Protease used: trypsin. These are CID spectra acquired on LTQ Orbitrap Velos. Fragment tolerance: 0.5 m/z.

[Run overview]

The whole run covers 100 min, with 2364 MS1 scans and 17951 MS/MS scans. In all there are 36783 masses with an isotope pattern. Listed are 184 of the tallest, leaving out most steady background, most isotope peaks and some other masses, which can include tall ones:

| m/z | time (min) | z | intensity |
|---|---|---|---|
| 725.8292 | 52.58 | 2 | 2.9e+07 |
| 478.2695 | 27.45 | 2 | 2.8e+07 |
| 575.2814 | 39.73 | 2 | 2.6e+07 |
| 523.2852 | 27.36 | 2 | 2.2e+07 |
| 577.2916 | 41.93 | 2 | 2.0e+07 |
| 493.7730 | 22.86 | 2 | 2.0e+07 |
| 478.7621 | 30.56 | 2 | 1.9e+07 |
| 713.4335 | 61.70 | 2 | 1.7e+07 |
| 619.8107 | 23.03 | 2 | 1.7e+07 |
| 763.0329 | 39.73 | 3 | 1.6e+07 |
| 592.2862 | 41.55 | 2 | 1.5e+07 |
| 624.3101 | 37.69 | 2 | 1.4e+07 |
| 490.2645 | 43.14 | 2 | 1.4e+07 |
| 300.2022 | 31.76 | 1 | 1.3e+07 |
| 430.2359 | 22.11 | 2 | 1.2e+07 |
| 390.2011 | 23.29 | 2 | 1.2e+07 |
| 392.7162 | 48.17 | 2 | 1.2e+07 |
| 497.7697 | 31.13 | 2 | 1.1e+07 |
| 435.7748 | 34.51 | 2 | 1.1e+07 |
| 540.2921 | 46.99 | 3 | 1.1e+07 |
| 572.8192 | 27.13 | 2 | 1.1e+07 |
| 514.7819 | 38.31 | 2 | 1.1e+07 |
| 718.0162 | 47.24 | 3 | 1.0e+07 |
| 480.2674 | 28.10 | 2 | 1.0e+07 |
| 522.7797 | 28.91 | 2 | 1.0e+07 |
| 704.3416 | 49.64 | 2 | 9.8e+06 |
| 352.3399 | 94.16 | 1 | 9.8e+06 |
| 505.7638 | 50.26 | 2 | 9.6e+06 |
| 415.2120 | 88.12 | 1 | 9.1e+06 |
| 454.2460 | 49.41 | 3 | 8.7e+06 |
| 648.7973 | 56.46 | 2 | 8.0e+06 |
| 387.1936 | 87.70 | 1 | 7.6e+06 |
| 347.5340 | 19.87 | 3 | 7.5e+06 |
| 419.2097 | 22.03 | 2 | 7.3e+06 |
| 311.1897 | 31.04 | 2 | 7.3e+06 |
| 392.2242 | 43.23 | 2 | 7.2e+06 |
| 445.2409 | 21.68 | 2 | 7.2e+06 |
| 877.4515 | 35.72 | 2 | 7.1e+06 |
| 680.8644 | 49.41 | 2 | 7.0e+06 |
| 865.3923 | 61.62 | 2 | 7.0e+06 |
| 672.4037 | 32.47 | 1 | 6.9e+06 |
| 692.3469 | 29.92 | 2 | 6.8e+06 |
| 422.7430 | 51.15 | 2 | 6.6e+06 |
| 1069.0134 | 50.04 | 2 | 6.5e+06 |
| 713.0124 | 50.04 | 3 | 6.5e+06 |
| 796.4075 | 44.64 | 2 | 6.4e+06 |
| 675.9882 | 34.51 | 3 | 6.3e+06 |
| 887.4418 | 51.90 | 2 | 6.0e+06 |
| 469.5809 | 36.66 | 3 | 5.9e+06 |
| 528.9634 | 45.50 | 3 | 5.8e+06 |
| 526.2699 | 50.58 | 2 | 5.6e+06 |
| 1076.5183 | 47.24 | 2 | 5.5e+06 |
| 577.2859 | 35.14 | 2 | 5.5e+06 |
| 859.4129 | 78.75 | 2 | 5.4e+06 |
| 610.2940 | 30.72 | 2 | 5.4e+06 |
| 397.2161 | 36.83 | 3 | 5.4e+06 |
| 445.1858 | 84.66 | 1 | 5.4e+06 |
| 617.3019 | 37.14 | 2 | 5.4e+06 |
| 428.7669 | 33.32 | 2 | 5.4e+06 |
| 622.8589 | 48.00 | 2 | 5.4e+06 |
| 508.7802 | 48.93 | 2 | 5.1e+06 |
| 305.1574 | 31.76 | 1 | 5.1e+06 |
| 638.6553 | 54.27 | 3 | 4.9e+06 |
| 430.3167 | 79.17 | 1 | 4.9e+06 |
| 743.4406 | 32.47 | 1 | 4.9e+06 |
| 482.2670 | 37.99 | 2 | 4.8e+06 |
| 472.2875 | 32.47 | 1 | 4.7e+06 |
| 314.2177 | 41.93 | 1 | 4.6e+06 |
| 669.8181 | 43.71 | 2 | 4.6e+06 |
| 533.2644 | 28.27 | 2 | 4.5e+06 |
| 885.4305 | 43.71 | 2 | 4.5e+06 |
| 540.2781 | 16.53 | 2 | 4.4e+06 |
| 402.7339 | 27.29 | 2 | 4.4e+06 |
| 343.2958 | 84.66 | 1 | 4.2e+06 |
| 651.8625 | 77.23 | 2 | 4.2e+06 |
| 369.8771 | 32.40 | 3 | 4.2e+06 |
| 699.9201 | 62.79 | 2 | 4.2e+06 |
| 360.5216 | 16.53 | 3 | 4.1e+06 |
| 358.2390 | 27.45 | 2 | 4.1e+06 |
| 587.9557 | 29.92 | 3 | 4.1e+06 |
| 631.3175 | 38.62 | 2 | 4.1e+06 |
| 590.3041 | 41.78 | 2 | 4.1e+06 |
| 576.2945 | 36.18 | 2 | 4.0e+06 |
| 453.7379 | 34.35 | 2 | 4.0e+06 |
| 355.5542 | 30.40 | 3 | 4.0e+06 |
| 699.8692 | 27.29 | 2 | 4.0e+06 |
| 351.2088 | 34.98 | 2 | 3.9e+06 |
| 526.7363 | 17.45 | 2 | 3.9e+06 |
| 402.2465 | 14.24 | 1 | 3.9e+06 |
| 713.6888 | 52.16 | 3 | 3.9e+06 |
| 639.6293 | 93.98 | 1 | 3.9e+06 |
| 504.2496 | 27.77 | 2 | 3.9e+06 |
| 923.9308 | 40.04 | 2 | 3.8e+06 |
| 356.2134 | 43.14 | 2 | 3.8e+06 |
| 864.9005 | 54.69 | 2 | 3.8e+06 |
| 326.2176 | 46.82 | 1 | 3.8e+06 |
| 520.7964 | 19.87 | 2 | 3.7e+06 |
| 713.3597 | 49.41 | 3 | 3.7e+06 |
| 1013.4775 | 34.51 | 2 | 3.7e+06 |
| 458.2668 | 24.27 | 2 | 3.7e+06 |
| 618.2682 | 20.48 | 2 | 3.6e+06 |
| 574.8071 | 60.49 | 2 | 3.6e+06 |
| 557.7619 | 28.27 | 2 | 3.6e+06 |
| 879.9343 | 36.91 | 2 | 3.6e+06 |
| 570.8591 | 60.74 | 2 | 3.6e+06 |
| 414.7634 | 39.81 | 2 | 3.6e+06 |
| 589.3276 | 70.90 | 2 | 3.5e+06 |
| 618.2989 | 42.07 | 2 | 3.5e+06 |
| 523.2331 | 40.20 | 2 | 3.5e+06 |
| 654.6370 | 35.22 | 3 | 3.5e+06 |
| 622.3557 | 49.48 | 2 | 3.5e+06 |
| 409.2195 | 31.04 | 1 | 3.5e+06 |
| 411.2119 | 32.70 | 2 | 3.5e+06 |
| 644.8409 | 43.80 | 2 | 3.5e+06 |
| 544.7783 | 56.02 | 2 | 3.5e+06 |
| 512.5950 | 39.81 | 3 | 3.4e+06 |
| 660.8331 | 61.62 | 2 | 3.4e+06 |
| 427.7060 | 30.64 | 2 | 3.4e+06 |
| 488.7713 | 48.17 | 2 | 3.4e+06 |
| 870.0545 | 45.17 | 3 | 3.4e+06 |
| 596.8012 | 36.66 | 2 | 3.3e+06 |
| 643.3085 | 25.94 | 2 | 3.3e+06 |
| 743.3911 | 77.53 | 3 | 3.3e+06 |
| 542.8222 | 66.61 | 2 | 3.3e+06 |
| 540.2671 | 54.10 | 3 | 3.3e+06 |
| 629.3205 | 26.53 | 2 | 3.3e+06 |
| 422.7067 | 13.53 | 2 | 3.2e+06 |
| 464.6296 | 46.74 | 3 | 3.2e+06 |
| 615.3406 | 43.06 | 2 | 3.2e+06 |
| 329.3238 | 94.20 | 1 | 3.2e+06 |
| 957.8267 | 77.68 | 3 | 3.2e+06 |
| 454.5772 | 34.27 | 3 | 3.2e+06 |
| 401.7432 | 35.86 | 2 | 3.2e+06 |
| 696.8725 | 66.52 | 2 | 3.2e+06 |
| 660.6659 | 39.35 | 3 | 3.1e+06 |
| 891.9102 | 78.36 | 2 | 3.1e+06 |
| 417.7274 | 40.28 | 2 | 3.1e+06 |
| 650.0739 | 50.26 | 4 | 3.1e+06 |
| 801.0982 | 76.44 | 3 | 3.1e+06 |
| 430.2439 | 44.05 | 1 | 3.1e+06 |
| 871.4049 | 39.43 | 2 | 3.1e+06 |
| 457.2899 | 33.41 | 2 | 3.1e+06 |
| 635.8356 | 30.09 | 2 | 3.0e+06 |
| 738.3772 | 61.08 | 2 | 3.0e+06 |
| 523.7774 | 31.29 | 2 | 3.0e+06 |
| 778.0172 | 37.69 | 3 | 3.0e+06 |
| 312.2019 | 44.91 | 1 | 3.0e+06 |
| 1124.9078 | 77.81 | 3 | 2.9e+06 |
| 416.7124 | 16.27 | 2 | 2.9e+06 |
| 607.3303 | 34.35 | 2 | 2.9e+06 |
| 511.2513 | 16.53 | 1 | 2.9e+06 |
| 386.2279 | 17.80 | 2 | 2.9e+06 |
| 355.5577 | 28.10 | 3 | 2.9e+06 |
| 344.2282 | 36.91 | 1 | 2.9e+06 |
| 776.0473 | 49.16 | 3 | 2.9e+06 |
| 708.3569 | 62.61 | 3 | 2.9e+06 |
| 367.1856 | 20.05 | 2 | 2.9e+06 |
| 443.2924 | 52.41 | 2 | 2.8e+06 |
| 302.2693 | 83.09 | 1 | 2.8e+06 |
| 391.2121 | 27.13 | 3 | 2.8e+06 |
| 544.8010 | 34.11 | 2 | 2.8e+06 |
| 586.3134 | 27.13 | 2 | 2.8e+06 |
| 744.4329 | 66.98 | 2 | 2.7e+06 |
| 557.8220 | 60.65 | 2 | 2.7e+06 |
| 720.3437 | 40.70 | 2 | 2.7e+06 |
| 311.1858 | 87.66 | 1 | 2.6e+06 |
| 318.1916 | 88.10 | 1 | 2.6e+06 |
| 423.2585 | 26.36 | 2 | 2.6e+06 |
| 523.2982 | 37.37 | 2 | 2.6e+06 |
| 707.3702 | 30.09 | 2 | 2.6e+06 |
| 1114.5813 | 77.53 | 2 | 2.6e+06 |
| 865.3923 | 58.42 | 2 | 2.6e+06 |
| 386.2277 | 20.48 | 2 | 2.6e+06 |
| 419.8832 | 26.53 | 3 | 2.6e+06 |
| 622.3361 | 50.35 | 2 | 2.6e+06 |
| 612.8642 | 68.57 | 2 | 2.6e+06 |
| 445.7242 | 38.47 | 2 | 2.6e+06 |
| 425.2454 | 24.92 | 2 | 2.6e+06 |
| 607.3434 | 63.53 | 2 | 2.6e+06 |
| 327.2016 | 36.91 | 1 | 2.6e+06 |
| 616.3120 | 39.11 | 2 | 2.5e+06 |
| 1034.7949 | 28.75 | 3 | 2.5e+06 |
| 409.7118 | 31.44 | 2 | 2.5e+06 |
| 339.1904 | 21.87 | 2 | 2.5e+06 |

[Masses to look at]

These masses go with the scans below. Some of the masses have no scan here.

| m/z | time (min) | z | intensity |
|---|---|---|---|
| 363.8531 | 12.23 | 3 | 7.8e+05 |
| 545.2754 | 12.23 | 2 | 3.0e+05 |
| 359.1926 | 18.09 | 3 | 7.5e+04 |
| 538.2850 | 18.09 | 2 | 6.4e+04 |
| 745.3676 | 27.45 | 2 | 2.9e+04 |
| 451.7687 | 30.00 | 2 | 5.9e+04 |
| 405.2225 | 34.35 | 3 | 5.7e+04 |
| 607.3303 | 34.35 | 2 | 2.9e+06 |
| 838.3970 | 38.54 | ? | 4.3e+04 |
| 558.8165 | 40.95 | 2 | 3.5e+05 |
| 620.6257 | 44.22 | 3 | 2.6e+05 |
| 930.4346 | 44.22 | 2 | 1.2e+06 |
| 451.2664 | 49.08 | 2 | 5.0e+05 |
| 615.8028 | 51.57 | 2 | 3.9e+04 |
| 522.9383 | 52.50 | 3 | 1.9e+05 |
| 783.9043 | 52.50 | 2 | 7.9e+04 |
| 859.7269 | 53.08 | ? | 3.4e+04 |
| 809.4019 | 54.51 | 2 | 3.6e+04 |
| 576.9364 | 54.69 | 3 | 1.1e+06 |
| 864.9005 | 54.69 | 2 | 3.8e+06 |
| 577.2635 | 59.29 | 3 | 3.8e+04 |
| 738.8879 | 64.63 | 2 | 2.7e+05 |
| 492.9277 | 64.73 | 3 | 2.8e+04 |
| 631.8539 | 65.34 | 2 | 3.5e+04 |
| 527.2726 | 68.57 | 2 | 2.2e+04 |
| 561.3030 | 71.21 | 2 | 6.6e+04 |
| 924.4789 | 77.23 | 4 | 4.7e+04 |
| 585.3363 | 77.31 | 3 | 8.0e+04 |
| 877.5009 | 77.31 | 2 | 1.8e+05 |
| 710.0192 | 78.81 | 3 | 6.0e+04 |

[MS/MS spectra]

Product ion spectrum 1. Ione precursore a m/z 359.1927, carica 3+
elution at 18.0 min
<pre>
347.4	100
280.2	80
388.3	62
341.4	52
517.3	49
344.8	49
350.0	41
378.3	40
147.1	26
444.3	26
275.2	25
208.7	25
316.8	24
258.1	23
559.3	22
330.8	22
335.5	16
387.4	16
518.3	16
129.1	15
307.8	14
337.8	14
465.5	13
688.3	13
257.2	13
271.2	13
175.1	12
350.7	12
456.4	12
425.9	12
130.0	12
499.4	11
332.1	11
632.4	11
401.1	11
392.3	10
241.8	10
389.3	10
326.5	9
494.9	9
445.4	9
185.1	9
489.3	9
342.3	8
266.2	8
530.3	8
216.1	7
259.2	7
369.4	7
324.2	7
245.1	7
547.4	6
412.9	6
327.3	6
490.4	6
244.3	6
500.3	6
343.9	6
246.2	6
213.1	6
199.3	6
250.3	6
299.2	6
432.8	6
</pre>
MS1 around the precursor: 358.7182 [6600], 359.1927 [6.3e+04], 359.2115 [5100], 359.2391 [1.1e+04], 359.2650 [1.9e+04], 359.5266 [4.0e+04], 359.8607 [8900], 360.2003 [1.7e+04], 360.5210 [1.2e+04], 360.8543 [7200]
Ion assignments: 147.1 = y1, 275.2 = y2, 388.3 = y3, 517.3 = y4, 632.4 = y5, 316.8 = y5^2+, 494.9 = y8^2+, 216.1 = b2, 444.3 = b4, 559.3 = b5, 280.2 = b5^2+, 688.3 = b6, 344.8 = b6^2+, 465.5 = b8^2+, 257.2 = y2-H2O, 258.1 = y2-NH3, 392.3 = b7-H2O^2+, 456.4 = b8-H2O^2+, 389.3 = y3 isotope, 445.4 = b4 isotope, 518.3 = y4 isotope
Sequence: SKEVDELQK
P(correct): 0.99

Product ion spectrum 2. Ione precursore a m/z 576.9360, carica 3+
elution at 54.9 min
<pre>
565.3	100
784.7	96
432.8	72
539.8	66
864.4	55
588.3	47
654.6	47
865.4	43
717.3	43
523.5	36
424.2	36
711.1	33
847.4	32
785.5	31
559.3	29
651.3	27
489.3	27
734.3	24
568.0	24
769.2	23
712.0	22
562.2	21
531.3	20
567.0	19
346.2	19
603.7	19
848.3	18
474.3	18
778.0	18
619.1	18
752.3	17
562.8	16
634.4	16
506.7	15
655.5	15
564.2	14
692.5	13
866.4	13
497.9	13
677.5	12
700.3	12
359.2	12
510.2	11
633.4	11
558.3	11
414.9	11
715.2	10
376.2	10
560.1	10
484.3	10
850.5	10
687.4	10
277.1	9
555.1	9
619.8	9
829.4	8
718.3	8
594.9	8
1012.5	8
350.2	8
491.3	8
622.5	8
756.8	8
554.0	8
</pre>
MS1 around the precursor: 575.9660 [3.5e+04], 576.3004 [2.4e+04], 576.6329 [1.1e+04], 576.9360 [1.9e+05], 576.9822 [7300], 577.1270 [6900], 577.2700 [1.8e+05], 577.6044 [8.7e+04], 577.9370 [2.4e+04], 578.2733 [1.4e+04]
Ion assignments: 346.2 = y3, 474.3 = y4, 588.3 = y5, 717.3 = y6, 864.4 = y7, 432.8 = y7^2+, 489.3 = y8^2+, 539.8 = y9^2+, 677.5 = y11^2+, 651.3 = b6, 752.3 = b7, 1012.5 = b9, 506.7 = b9^2+, 692.5 = b12^2+, 700.3 = y6-NH3, 350.2 = y6-H2O^2+, 734.3 = b7-H2O, 497.9 = b9-H2O^2+, 778.0 = y13^2+ or b14^2+, 847.4 = b8-H2O or y7-NH3, 718.3 = y6 isotope
Sequence: SSNSFQTLFENQNGR
P(correct): 0.99

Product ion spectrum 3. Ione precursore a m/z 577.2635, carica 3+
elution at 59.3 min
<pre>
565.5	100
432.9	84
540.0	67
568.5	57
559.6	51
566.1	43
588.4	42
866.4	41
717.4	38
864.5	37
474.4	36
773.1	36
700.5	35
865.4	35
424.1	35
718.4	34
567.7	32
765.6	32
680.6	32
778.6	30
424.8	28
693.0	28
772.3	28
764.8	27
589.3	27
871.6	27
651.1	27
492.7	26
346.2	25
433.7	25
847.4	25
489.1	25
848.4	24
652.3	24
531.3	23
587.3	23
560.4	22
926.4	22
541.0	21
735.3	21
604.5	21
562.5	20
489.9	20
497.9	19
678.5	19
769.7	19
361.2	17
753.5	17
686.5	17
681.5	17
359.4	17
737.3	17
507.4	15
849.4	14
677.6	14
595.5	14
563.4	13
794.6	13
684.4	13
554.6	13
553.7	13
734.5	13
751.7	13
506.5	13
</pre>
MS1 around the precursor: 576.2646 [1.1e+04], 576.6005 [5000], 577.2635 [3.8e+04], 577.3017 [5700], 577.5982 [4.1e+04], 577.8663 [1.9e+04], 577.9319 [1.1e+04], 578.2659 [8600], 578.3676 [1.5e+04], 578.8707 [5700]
Relative to scan 2, this peptide measures about 0.98 Da heavier. Shared peaks include that scan's y3, y4, y5, y6, y7, y7^2+, y9^2+ and y11^2+.
Ion assignments: 346.2 = y3, 474.4 = y4, 588.4 = y5, 717.4 = y6, 359.4 = y6^2+, 864.5 = y7, 432.9 = y7^2+, 540.0 = y9^2+, 677.6 = y11^2+, 753.5 = b7, 866.4 = b8, 507.4 = b9^2+, 693.0 = b12^2+, 735.3 = b7-H2O, 778.6 = y13^2+ or b14^2+
Sequence: SSN[+0.9840]SFQTLFENQNGR
P(correct): 0.55
Competing matches: SSNSFQ[+0.9840]TLFENQNGR (prob. 0.45)
The site of the modification is ambiguous.

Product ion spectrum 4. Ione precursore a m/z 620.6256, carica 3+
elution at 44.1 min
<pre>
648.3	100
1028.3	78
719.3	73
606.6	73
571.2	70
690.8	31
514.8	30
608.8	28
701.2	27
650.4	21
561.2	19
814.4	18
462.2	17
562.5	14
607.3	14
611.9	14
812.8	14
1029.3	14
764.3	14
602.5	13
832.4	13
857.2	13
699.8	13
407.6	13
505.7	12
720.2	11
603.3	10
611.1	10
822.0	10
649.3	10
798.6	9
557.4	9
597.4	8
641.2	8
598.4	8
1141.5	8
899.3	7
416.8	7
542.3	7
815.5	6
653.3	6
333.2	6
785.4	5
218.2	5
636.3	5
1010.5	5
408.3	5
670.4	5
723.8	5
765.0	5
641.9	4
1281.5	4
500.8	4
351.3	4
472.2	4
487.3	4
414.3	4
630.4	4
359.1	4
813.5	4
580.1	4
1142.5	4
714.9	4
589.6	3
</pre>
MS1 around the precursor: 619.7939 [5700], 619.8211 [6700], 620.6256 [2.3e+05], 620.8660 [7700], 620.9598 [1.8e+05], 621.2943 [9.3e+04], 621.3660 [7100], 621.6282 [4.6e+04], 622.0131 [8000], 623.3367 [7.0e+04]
Ion assignments: 218.2 = y2, 333.2 = y3, 462.2 = y4, 561.2 = y5, 648.3 = y6, 719.3 = y7, 832.4 = y8, 416.8 = y8^2+, 723.8 = y15^2+, 414.3 = b4, 542.3 = b5, 670.4 = b7, 785.4 = b8, 899.3 = b10, 1028.3 = b11, 514.8 = b11^2+, 1141.5 = b12, 571.2 = b12^2+, 606.6 = b13^2+, 650.4 = b14^2+, 699.8 = b15^2+, 764.3 = b16^2+, 822.0 = b17^2+, 857.2 = b18^2+, 701.2 = y7-H2O, 814.4 = y8-H2O, 472.2 = y9-H2O^2+, 500.8 = y10-H2O^2+, 714.9 = y15-H2O^2+, 653.3 = b7-NH3, 505.7 = b11-H2O^2+, 562.5 = b12-H2O^2+, 1281.5 = b14-H2O, 641.2 = b14-H2O^2+, 690.8 = b15-H2O^2+, 812.8 = b17-H2O^2+, 649.3 = y6 isotope, 720.2 = y7 isotope, 815.5 = y8-H2O isotope, 1029.3 = b11 isotope, 1142.5 = b12 isotope
Sequence: IGENQGADGGELASVEDAK
P(correct): 0.99

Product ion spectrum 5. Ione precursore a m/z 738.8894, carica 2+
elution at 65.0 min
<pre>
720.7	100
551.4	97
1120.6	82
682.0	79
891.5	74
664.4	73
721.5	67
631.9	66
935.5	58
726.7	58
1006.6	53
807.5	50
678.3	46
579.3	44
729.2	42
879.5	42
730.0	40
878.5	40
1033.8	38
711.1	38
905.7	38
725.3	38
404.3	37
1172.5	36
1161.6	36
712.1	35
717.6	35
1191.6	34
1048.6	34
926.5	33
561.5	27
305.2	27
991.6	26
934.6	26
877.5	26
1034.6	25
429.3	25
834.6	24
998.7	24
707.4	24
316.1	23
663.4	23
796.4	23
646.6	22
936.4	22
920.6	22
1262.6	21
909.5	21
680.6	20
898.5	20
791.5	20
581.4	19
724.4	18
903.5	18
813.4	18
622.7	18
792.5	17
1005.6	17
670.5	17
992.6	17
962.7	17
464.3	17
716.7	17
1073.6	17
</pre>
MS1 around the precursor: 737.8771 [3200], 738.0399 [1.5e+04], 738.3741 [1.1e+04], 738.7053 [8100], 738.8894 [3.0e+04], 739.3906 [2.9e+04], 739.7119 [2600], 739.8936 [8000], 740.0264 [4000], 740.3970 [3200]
Ion assignments: 305.2 = y3, 404.3 = y4, 551.4 = y5, 664.4 = y6, 834.6 = y8, 891.5 = y9, 1006.6 = y10, 1120.6 = y11, 1191.6 = y12, 1262.6 = y13, 631.9 = y13^2+, 813.4 = b9, 926.5 = b10, 1073.6 = b11, 1172.5 = b12, 796.4 = b9-NH3, 909.5 = b10-NH3, 898.5 = a10
Sequence: DVAANDGVALFVGTK
P(correct): 0.99

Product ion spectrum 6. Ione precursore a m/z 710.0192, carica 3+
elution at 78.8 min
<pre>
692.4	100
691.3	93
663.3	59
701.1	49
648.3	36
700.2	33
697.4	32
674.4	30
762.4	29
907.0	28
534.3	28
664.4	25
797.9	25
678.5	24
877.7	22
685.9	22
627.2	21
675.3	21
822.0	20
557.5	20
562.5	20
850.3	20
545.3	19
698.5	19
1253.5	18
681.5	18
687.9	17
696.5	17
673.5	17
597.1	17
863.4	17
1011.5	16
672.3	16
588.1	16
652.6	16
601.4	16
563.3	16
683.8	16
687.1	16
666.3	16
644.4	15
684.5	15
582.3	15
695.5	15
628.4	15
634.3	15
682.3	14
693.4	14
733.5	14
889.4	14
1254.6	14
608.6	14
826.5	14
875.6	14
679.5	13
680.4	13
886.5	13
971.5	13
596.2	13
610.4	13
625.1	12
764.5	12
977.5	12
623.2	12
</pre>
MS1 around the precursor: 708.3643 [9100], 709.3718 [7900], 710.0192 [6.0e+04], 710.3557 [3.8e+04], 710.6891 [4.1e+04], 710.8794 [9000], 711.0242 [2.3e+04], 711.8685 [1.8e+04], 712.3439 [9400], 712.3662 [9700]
Ion assignments: none
Sequence: no reliable match

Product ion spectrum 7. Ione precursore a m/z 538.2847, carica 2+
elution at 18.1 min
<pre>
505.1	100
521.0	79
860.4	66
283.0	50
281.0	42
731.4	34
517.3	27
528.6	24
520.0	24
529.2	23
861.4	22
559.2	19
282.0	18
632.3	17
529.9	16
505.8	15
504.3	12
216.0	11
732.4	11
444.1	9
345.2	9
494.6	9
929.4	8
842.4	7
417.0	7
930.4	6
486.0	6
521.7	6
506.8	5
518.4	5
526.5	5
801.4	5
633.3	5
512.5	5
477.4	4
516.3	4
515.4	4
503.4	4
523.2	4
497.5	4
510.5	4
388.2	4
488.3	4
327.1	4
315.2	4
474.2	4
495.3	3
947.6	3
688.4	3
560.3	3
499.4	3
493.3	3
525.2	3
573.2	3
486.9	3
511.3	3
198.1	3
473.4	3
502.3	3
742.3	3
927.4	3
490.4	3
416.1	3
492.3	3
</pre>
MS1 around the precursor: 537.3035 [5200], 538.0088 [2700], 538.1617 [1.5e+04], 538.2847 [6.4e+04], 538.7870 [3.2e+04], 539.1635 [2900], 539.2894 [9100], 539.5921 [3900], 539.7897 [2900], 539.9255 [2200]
Same neutral mass as scan 1, in a different charge state and at about the same time. Recurring here: that scan's b2, b4, b5, b6, y3, y4, y5 and y8^2+.
Ion assignments: 388.2 = y3, 517.3 = y4, 632.3 = y5, 731.4 = y6, 860.4 = y7, 494.6 = y8^2+, 216.0 = b2, 345.2 = b3, 444.1 = b4, 559.2 = b5, 688.4 = b6, 801.4 = b7, 929.4 = b8, 842.4 = y7-H2O, 198.1 = b2-H2O, 327.1 = b3-H2O, 529.2 = p-H2O^2+, 518.4 = y4 isotope, 560.3 = b5 isotope, 633.3 = y5 isotope, 732.4 = y6 isotope, 861.4 = y7 isotope, 930.4 = b8 isotope
Sequence: SKEVDELQK
P(correct): 0.99

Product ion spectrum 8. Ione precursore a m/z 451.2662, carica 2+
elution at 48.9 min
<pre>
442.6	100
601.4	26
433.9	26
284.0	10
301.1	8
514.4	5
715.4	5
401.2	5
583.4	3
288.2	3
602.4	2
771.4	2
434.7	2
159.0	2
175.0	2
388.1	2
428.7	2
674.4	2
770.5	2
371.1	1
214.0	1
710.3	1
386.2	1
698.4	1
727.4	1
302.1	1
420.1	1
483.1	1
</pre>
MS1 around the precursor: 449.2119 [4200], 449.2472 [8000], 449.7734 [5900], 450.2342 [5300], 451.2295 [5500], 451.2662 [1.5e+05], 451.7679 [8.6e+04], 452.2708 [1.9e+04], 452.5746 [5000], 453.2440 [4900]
Ion assignments: 175.0 = y1, 288.2 = y2, 401.2 = y3, 514.4 = y4, 601.4 = y5, 715.4 = y6, 301.1 = b2, 727.4 = b6, 583.4 = y5-H2O, 284.0 = b2-NH3, 371.1 = b3-NH3, 442.6 = p-H2O^2+, 602.4 = y5 isotope
Sequence: WNSLLIR
P(correct): 0.99

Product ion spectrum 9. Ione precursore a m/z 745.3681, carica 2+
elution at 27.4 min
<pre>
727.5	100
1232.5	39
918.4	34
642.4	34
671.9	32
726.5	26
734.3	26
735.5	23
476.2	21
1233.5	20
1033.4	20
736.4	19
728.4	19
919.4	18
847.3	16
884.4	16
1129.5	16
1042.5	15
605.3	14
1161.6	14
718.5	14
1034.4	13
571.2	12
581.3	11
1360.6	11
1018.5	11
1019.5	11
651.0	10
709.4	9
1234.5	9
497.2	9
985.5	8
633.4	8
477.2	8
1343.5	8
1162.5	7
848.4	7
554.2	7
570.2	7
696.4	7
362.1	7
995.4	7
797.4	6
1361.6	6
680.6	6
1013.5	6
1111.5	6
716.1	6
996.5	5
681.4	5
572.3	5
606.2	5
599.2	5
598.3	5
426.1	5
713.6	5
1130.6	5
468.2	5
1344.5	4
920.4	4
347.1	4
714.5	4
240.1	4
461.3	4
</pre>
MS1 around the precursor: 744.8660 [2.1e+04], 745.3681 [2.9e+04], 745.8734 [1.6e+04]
Ion assignments: none
Sequence: no peptide assigned

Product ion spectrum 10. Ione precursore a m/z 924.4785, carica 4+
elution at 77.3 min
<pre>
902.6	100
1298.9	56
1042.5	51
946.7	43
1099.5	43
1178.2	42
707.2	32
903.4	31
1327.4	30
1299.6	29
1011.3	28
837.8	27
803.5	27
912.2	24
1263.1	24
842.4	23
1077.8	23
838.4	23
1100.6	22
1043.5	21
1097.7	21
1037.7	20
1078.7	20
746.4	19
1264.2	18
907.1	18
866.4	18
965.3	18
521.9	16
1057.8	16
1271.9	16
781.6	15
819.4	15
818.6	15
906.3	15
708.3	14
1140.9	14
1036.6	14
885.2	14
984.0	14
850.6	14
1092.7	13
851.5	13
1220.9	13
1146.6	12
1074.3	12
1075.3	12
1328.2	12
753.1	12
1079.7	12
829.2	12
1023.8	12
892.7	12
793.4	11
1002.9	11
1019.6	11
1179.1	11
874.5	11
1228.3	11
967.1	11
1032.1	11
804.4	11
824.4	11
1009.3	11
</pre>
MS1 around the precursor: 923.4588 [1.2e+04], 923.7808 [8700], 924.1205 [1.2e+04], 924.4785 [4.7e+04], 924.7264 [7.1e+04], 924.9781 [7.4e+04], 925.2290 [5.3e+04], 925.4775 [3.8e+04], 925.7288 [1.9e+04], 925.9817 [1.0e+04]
Ion assignments: 746.4 = y8, 803.5 = y9, 874.5 = y10, 1042.5 = y12, 1099.5 = y13, 946.7 = y23^2+, 1011.3 = y24^2+, 1299.6 = y29^2+, 1097.7 = b10, 753.1 = b13^2+, 781.6 = b14^2+, 902.6 = b16^2+, 1057.8 = b20^2+, 1263.1 = b25^2+, 1298.9 = b26^2+, 1327.4 = b27^2+, 838.4 = b8-H2O or b15^2+, 804.4 = y9 isotope, 1043.5 = y12 isotope, 1100.6 = y13 isotope
Sequence: EVNELATVLKDEYGIEPAAAAVAVAAGPAAGGAAAAEEK
P(correct): 0.90

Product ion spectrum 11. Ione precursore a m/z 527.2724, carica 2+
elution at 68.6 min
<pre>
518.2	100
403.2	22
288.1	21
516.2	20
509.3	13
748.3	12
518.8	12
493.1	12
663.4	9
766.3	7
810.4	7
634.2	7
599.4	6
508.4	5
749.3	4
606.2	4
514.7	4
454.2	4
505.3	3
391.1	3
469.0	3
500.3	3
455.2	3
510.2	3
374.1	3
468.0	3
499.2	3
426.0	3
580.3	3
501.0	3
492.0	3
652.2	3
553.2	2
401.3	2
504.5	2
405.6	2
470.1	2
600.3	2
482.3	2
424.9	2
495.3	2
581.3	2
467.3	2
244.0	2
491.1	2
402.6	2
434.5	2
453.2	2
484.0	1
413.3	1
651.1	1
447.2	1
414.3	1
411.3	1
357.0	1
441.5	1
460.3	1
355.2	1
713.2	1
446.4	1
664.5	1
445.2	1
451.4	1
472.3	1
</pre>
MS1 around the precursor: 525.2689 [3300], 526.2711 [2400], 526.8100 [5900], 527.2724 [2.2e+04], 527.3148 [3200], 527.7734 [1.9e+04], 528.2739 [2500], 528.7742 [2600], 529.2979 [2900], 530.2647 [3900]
Ion assignments: 288.1 = y2, 403.2 = y3, 516.2 = y4, 663.4 = y5, 810.4 = y6, 391.1 = b3, 766.3 = b6, 499.2 = y4-NH3, 374.1 = b3-NH3, 634.2 = b5-NH3, 748.3 = b6-H2O, 518.2 = p-H2O^2+, 664.5 = y5 isotope
Sequence: QDFFIDLR
P(correct): 0.75

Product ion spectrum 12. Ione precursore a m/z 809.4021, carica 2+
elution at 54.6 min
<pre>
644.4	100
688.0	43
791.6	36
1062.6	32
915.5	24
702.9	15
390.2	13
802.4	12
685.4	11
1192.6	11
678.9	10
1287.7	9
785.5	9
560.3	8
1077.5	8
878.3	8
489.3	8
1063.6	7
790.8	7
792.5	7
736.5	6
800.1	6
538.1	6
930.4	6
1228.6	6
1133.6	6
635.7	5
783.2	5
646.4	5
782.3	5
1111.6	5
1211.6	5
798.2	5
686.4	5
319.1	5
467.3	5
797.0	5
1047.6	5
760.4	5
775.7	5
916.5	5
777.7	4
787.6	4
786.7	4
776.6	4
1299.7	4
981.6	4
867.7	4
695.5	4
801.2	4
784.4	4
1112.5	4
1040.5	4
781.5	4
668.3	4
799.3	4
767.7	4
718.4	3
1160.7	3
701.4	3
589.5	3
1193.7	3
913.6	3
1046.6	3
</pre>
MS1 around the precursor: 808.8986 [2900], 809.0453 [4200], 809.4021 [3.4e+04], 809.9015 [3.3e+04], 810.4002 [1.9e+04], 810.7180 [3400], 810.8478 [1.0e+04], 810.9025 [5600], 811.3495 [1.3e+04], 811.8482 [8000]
Ion assignments: 319.1 = y3, 390.2 = y4, 489.3 = y5, 560.3 = y6, 802.4 = y8, 915.5 = y9, 1062.6 = y10, 1133.6 = y11, 1287.7 = y13, 644.4 = y13^2+, 688.0 = y14^2+, 930.4 = b9, 1228.6 = b12, 1299.7 = b13, 785.5 = y8-NH3, 678.9 = y14-H2O^2+, 467.3 = b5-H2O, 538.1 = b6-H2O, 685.4 = b7-H2O, 1040.5 = b10-H2O, 1111.6 = b11-H2O, 1211.6 = b12-NH3, 916.5 = y9 isotope, 1063.6 = y10 isotope
Sequence: ENSPGAFLNQAVAGSR
P(correct): 0.99

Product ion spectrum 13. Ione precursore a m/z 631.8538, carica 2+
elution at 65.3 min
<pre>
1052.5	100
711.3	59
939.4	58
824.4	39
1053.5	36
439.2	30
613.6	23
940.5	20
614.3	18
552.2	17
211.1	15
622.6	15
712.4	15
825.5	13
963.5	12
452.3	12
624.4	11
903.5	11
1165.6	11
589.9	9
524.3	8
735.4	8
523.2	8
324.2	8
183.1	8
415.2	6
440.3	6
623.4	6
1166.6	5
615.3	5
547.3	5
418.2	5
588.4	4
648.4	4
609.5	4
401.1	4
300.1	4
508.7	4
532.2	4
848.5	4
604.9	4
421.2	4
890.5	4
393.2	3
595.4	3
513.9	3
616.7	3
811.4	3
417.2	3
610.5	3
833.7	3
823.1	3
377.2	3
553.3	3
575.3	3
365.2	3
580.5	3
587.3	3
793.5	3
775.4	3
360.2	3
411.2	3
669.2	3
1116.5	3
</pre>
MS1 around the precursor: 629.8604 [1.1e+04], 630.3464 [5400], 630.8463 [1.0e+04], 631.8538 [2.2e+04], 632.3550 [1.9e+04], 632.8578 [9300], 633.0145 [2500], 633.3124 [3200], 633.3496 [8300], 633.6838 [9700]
Ion assignments: 365.2 = y3, 452.3 = y4, 523.2 = y5, 624.4 = y6, 711.3 = y7, 824.4 = y8, 939.4 = y9, 1052.5 = y10, 1165.6 = y11, 211.1 = b2, 324.2 = b3, 439.2 = b4, 552.2 = b5, 811.4 = b8, 1116.5 = b11, 421.2 = b4-H2O, 793.5 = b8-H2O, 183.1 = a2, 411.2 = a4, 524.3 = a5, 622.6 = p-H2O^2+, 440.3 = b4 isotope, 553.3 = b5 isotope, 712.4 = y7 isotope, 825.5 = y8 isotope, 940.5 = y9 isotope, 1053.5 = y10 isotope, 1166.6 = y11 isotope
Sequence: PLLDLSTASFAK
P(correct): 0.99

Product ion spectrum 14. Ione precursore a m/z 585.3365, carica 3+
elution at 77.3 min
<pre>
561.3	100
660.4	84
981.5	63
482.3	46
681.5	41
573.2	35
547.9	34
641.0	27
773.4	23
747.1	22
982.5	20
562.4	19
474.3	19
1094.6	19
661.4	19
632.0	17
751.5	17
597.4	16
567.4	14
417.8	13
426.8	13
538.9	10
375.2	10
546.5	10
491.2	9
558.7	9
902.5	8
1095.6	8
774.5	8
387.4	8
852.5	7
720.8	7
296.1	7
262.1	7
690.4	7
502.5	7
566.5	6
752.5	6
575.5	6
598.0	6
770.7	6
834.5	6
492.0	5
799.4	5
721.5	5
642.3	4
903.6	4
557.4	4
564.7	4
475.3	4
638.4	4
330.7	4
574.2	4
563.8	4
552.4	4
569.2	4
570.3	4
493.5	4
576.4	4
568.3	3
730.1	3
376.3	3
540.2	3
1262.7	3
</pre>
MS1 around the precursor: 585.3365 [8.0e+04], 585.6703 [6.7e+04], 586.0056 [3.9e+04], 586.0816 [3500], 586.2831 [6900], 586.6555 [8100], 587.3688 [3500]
Ion assignments: 262.1 = y2, 375.2 = y3, 474.3 = y4, 561.3 = y5, 660.4 = y6, 330.7 = y6^2+, 773.4 = y7, 387.4 = y7^2+, 902.5 = y8, 502.5 = y9^2+, 558.7 = y10^2+, 681.5 = y13^2+, 730.1 = y14^2+, 296.1 = b3, 638.4 = b7, 751.5 = b8, 852.5 = b9, 426.8 = b9^2+, 981.5 = b10, 491.2 = b10^2+, 1094.6 = b11, 547.9 = b11^2+, 597.4 = b12^2+, 641.0 = b13^2+, 690.4 = b14^2+, 747.1 = b15^2+, 642.3 = y6-H2O, 834.5 = b9-H2O, 417.8 = b9-H2O^2+, 482.3 = b10-H2O^2+, 538.9 = b11-H2O^2+, 1262.7 = b13-H2O, 632.0 = b13-H2O^2+, 475.3 = y4 isotope, 562.4 = y5 isotope, 661.4 = y6 isotope, 752.5 = b8 isotope, 774.5 = y7 isotope, 903.6 = y8 isotope, 982.5 = b10 isotope, 1095.6 = b11 isotope
Sequence: VPVPTGSLTELVSVLDK
P(correct): 0.99

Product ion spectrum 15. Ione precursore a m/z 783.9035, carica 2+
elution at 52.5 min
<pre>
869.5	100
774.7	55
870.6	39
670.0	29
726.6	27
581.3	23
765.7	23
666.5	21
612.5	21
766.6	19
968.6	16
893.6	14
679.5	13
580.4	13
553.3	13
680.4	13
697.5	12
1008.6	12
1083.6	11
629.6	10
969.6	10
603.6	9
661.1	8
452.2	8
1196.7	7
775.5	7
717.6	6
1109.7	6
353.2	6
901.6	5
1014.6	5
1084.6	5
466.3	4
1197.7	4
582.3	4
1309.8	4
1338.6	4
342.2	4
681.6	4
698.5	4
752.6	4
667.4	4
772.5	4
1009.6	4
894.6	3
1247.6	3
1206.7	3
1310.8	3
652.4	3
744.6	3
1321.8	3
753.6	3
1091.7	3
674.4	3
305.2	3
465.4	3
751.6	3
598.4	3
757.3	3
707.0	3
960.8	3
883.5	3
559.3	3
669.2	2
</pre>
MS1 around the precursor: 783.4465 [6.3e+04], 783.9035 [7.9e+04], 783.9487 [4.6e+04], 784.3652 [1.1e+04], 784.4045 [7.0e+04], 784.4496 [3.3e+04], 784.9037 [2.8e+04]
Ion assignments: 305.2 = y3, 452.2 = y4, 553.3 = y5, 666.5 = y6, 765.7 = y7, 893.6 = y8, 1008.6 = y9, 1109.7 = y10, 612.5 = y11^2+, 1338.6 = y12, 670.0 = y12^2+, 726.6 = y13^2+, 559.3 = b5, 674.4 = b6, 901.6 = b8, 1014.6 = b9, 1091.7 = y10-H2O, 1206.7 = y11-NH3, 603.6 = y11-H2O^2+, 1321.8 = y12-NH3, 661.1 = y12-H2O^2+, 883.5 = b8-H2O, 774.7 = p-H2O^2+, 667.4 = y6 isotope, 894.6 = y8 isotope, 1009.6 = y9 isotope
Sequence: DIDNTDKVLTFGTK
P(correct): 0.99

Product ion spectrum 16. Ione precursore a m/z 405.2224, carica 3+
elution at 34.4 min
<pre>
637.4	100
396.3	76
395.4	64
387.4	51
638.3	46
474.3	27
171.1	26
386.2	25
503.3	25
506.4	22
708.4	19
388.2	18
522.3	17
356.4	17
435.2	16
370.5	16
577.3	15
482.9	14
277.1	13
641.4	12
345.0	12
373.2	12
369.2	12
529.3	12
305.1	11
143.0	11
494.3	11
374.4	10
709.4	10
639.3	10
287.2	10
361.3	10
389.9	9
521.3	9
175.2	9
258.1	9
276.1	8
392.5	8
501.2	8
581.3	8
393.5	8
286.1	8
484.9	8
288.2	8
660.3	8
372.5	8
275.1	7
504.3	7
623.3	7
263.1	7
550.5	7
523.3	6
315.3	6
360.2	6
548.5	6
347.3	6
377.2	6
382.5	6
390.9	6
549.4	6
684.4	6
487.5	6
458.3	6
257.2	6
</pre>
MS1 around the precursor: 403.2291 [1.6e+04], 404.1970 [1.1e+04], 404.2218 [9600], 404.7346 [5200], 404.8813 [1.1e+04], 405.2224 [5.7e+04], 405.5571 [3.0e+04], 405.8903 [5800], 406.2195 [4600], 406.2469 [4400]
Ion assignments: 175.2 = y1, 474.3 = y4, 287.2 = y5^2+, 356.4 = b3, 641.4 = b6, 435.2 = b8^2+, 484.9 = b9^2+, 623.3 = b6-H2O
Sequence: IQNVEGVEVAR
P(correct): 0.90

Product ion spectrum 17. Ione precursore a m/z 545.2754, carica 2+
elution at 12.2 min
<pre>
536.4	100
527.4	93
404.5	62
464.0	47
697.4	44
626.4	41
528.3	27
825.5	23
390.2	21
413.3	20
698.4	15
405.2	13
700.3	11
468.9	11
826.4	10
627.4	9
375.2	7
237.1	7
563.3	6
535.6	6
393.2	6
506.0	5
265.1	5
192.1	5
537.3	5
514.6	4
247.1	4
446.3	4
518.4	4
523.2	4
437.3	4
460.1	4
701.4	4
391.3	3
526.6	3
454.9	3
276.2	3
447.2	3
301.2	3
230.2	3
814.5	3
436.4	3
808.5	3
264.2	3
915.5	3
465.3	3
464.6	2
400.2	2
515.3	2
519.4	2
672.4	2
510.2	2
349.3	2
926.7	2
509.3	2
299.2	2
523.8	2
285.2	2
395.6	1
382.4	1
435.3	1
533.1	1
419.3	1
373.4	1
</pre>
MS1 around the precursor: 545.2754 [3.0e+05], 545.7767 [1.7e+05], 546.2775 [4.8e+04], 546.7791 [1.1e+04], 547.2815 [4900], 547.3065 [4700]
Ion assignments: 276.2 = y2, 390.2 = y3, 527.4 = y4, 264.2 = y4^2+, 626.4 = y5, 697.4 = y6, 825.5 = y7, 413.3 = y7^2+, 464.0 = y8^2+, 265.1 = b2, 393.2 = b3, 563.3 = b5, 700.3 = b6, 814.5 = b7, 915.5 = b8, 509.3 = y4-H2O, 808.5 = y7-NH3, 247.1 = b2-H2O, 375.2 = b3-H2O, 446.3 = b4-H2O, 237.1 = a2, 536.4 = p-H2O^2+, 391.3 = y3 isotope, 528.3 = y4 isotope, 627.4 = y5 isotope, 698.4 = y6 isotope, 701.4 = b6 isotope, 826.4 = y7 isotope
Sequence: YTQAVHNTR
P(correct): 0.99

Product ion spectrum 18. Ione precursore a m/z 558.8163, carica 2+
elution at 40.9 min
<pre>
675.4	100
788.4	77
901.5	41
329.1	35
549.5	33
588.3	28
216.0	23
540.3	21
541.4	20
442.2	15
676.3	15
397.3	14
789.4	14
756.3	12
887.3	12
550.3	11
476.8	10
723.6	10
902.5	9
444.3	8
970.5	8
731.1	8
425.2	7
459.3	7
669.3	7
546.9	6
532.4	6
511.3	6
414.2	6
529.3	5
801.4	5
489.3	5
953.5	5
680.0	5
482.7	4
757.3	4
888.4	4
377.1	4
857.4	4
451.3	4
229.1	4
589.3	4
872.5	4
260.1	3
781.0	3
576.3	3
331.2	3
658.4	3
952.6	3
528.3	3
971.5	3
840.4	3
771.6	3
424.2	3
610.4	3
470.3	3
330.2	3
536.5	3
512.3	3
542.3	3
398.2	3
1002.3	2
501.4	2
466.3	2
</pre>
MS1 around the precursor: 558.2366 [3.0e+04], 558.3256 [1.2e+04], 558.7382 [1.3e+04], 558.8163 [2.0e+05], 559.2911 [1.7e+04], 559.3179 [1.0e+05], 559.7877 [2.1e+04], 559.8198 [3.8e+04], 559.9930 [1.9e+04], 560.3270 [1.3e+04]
Ion assignments: 260.1 = y2, 331.2 = y3, 459.3 = y4, 588.3 = y5, 675.4 = y6, 788.4 = y7, 901.5 = y8, 451.3 = y8^2+, 216.0 = b2, 329.1 = b3, 442.2 = b4, 529.3 = b5, 857.4 = b8, 970.5 = b9, 424.2 = b4-H2O, 425.2 = b4-NH3, 511.3 = b5-H2O, 840.4 = b8-NH3, 953.5 = b9-NH3, 414.2 = a4, 549.5 = p-H2O^2+, 589.3 = y5 isotope, 676.3 = y6 isotope, 789.4 = y7 isotope, 902.5 = y8 isotope, 971.5 = b9 isotope
Sequence: TNLLSEQALK
P(correct): 0.99

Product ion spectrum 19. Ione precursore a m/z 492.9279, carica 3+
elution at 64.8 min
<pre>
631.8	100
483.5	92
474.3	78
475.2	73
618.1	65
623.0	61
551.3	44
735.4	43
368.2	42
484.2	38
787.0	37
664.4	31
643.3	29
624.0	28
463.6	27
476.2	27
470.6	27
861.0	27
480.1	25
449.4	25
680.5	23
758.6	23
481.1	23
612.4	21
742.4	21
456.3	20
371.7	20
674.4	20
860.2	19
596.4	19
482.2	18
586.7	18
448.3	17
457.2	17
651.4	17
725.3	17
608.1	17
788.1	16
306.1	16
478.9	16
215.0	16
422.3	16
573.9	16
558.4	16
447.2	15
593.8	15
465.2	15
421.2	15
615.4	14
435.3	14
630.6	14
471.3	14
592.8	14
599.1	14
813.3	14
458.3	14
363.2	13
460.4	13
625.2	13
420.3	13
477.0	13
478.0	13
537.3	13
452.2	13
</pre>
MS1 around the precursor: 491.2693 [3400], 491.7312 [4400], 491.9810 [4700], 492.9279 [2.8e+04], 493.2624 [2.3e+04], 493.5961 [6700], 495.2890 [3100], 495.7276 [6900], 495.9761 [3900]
Same neutral mass as scan 5, at another charge and at about the same time. Recurring here: scan 5's b9, y5, y6 and y13^2+.
Ion assignments: 551.3 = y5, 664.4 = y6, 735.4 = y7, 368.2 = y7^2+, 596.4 = y12^2+, 631.8 = y13^2+, 215.0 = b2, 471.3 = b5, 643.3 = b7, 742.4 = b8, 371.7 = b8^2+, 813.3 = b9, 537.3 = b11^2+, 615.4 = b13^2+
Sequence: DVAANDGVALFVGTK
P(correct): 0.99

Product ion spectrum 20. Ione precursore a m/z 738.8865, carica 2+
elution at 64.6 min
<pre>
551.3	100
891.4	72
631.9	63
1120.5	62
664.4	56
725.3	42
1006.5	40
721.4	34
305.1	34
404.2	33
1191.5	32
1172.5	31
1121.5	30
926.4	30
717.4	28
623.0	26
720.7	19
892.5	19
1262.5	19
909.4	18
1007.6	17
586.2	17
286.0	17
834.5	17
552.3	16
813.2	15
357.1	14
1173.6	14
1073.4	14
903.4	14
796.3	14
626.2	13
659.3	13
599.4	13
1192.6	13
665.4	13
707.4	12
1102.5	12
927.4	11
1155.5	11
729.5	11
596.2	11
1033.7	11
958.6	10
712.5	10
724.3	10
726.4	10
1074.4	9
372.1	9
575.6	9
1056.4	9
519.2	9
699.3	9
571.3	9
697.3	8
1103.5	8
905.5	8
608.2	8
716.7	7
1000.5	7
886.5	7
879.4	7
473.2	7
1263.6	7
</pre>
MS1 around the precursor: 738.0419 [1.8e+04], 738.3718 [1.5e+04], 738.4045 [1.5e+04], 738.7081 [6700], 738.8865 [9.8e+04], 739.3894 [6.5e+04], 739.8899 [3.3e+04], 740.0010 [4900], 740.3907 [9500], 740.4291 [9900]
The same neutral mass as scan 19, at another charge and at about the same time. Shared peaks include that scan's b9, y5, y6, y12^2+ and y13^2+.
Ion assignments: 305.1 = y3, 404.2 = y4, 551.3 = y5, 664.4 = y6, 834.5 = y8, 891.4 = y9, 1006.5 = y10, 1120.5 = y11, 1191.5 = y12, 596.2 = y12^2+, 1262.5 = y13, 631.9 = y13^2+, 286.0 = b3, 357.1 = b4, 586.2 = b6, 813.2 = b9, 926.4 = b10, 1073.4 = b11, 1172.5 = b12, 717.4 = y7-H2O, 1102.5 = y11-H2O, 626.2 = b7-NH3, 724.3 = b8-H2O, 725.3 = b8-NH3, 796.3 = b9-NH3, 909.4 = b10-NH3, 1056.4 = b11-NH3, 1155.5 = b12-NH3, 552.3 = y5 isotope, 665.4 = y6 isotope, 726.4 = b8-NH3 isotope, 892.5 = y9 isotope, 927.4 = b10 isotope, 1007.6 = y10 isotope, 1074.4 = b11 isotope, 1121.5 = y11 isotope, 1192.6 = y12 isotope, 1263.6 = y13 isotope
Sequence: DVAANDGVALFVGTK
P(correct): 0.99

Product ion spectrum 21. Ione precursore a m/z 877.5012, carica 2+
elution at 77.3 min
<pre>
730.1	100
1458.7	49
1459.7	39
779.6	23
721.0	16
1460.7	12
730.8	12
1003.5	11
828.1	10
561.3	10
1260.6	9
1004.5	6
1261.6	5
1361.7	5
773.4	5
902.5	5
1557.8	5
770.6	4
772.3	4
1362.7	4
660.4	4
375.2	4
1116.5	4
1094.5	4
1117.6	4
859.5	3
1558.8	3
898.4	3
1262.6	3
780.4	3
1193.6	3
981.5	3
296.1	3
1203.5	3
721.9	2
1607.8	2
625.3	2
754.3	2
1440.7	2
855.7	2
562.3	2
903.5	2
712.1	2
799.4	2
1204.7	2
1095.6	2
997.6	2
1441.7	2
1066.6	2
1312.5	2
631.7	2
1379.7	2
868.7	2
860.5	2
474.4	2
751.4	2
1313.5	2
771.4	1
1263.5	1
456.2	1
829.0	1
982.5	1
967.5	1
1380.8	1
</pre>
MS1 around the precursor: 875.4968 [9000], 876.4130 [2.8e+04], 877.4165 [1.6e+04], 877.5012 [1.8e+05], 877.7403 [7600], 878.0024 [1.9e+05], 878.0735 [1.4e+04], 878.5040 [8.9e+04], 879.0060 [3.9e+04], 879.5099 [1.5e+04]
Same neutral mass as scan 14, at another charge and at about the same time. Recurring here: scan 14's b8, b10, b11, y5, y6, y7, y8 and y14^2+.
Ion assignments: 561.3 = y5, 660.4 = y6, 773.4 = y7, 902.5 = y8, 1003.5 = y9, 1116.5 = y10, 1203.5 = y11, 1260.6 = y12, 1458.7 = y14, 730.1 = y14^2+, 1557.8 = y15, 779.6 = y15^2+, 828.1 = y16^2+, 296.1 = b3, 751.4 = b8, 981.5 = b10, 1094.5 = b11, 1193.6 = b12, 1379.7 = b14, 1607.8 = b16, 1440.7 = y14-H2O, 721.0 = y14-H2O^2+, 562.3 = y5 isotope, 903.5 = y8 isotope, 982.5 = b10 isotope, 1004.5 = y9 isotope, 1095.6 = b11 isotope, 1204.7 = y11 isotope, 1261.6 = y12 isotope, 1380.8 = b14 isotope, 1459.7 = y14 isotope, 1558.8 = y15 isotope
Sequence: VPVPTGSLTELVSVLDK
P(correct): 0.99

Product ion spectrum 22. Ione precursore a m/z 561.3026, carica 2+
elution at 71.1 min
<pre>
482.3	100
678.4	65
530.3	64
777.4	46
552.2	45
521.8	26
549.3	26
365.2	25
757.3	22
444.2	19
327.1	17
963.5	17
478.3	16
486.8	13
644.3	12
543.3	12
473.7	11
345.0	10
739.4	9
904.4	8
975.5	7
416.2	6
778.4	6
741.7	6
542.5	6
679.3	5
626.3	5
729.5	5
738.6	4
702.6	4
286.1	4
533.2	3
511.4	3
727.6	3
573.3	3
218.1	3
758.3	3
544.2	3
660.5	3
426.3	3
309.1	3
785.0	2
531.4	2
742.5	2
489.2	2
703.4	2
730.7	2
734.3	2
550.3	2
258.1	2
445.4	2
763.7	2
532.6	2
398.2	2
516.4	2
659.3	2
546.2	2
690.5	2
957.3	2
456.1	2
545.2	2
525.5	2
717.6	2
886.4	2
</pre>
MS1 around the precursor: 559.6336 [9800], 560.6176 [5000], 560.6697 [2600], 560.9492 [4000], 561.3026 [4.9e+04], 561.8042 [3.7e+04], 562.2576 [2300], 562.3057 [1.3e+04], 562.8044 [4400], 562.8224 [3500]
Ion assignments: 218.1 = y2, 365.2 = y3, 478.3 = y4, 549.3 = y5, 678.4 = y6, 777.4 = y7, 963.5 = y8, 482.3 = y8^2+, 345.0 = b3, 444.2 = b4, 573.3 = b5, 644.3 = b6, 757.3 = b7, 904.4 = b8, 975.5 = b9, 327.1 = b3-H2O, 426.3 = b4-H2O, 626.3 = b6-H2O, 739.4 = b7-H2O, 886.4 = b8-H2O, 416.2 = a4, 552.2 = p-H2O^2+, 445.4 = b4 isotope, 550.3 = y5 isotope, 679.3 = y6 isotope, 758.3 = b7 isotope, 778.4 = y7 isotope
Sequence: GTWVEAIFAK
P(correct): 0.99

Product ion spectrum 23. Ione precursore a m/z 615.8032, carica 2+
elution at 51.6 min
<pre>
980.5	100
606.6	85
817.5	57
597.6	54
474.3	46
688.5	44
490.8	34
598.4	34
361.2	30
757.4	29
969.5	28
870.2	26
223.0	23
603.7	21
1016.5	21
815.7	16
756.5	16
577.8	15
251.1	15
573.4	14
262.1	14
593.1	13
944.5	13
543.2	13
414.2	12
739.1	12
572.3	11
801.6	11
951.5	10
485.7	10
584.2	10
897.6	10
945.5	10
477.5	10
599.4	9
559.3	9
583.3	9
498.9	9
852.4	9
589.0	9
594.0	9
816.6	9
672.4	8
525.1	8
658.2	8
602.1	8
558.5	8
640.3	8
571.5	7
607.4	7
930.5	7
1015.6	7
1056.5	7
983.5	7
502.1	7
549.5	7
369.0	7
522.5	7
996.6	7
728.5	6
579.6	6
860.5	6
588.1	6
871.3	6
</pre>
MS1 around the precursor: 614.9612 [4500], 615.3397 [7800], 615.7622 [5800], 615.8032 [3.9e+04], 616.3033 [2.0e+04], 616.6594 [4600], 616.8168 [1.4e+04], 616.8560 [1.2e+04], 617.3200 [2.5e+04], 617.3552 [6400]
Ion assignments: 262.1 = y2, 361.2 = y3, 474.3 = y4, 573.4 = y5, 688.5 = y6, 817.5 = y7, 980.5 = y8, 490.8 = y8^2+, 572.3 = y9^2+, 251.1 = b2, 414.2 = b3, 543.2 = b4, 658.2 = b5, 757.4 = b6, 870.2 = b7, 969.5 = b8, 1056.5 = b9, 525.1 = b4-H2O, 640.3 = b5-H2O, 852.4 = b7-H2O, 951.5 = b8-H2O, 223.0 = a2, 606.6 = p-H2O^2+, 871.3 = b7 isotope
Sequence: SYYEDVLVSR
P(correct): 0.99

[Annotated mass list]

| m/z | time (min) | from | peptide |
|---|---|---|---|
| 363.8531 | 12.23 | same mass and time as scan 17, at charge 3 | YTQAVHNTR |
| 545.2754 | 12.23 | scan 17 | YTQAVHNTR |
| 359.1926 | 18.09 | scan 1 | SKEVDELQK |
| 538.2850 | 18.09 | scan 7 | SKEVDELQK |
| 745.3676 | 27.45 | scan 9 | not assigned |
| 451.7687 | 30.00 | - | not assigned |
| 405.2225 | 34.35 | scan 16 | IQNVEGVEVAR |
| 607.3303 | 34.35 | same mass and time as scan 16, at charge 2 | IQNVEGVEVAR |
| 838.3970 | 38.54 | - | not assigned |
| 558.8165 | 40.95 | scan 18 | TNLLSEQALK |
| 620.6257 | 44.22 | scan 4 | IGENQGADGGELASVEDAK |
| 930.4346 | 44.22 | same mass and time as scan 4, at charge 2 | IGENQGADGGELASVEDAK |
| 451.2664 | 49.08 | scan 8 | WNSLLIR |
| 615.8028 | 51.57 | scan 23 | SYYEDVLVSR |
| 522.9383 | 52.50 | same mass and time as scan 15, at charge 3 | DIDNTDKVLTFGTK |
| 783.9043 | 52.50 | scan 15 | DIDNTDKVLTFGTK |
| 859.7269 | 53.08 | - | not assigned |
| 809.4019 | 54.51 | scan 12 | ENSPGAFLNQAVAGSR |
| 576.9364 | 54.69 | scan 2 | SSNSFQTLFENQNGR |
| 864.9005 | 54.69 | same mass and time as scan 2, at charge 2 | SSNSFQTLFENQNGR |
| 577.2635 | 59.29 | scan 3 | SSN[+0.9840]SFQTLFENQNGR (site uncertain) |
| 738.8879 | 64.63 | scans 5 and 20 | DVAANDGVALFVGTK |
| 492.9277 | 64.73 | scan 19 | DVAANDGVALFVGTK |
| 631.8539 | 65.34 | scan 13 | PLLDLSTASFAK |
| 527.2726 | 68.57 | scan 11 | QDFFIDLR (uncertain) |
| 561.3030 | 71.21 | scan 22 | GTWVEAIFAK |
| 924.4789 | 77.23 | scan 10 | EVNELATVLKDEYGIEPAAAAVAVAAGPAAGGAAAAEEK |
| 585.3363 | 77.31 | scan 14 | VPVPTGSLTELVSVLDK |
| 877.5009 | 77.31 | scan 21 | VPVPTGSLTELVSVLDK |
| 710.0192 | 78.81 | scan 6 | not assigned |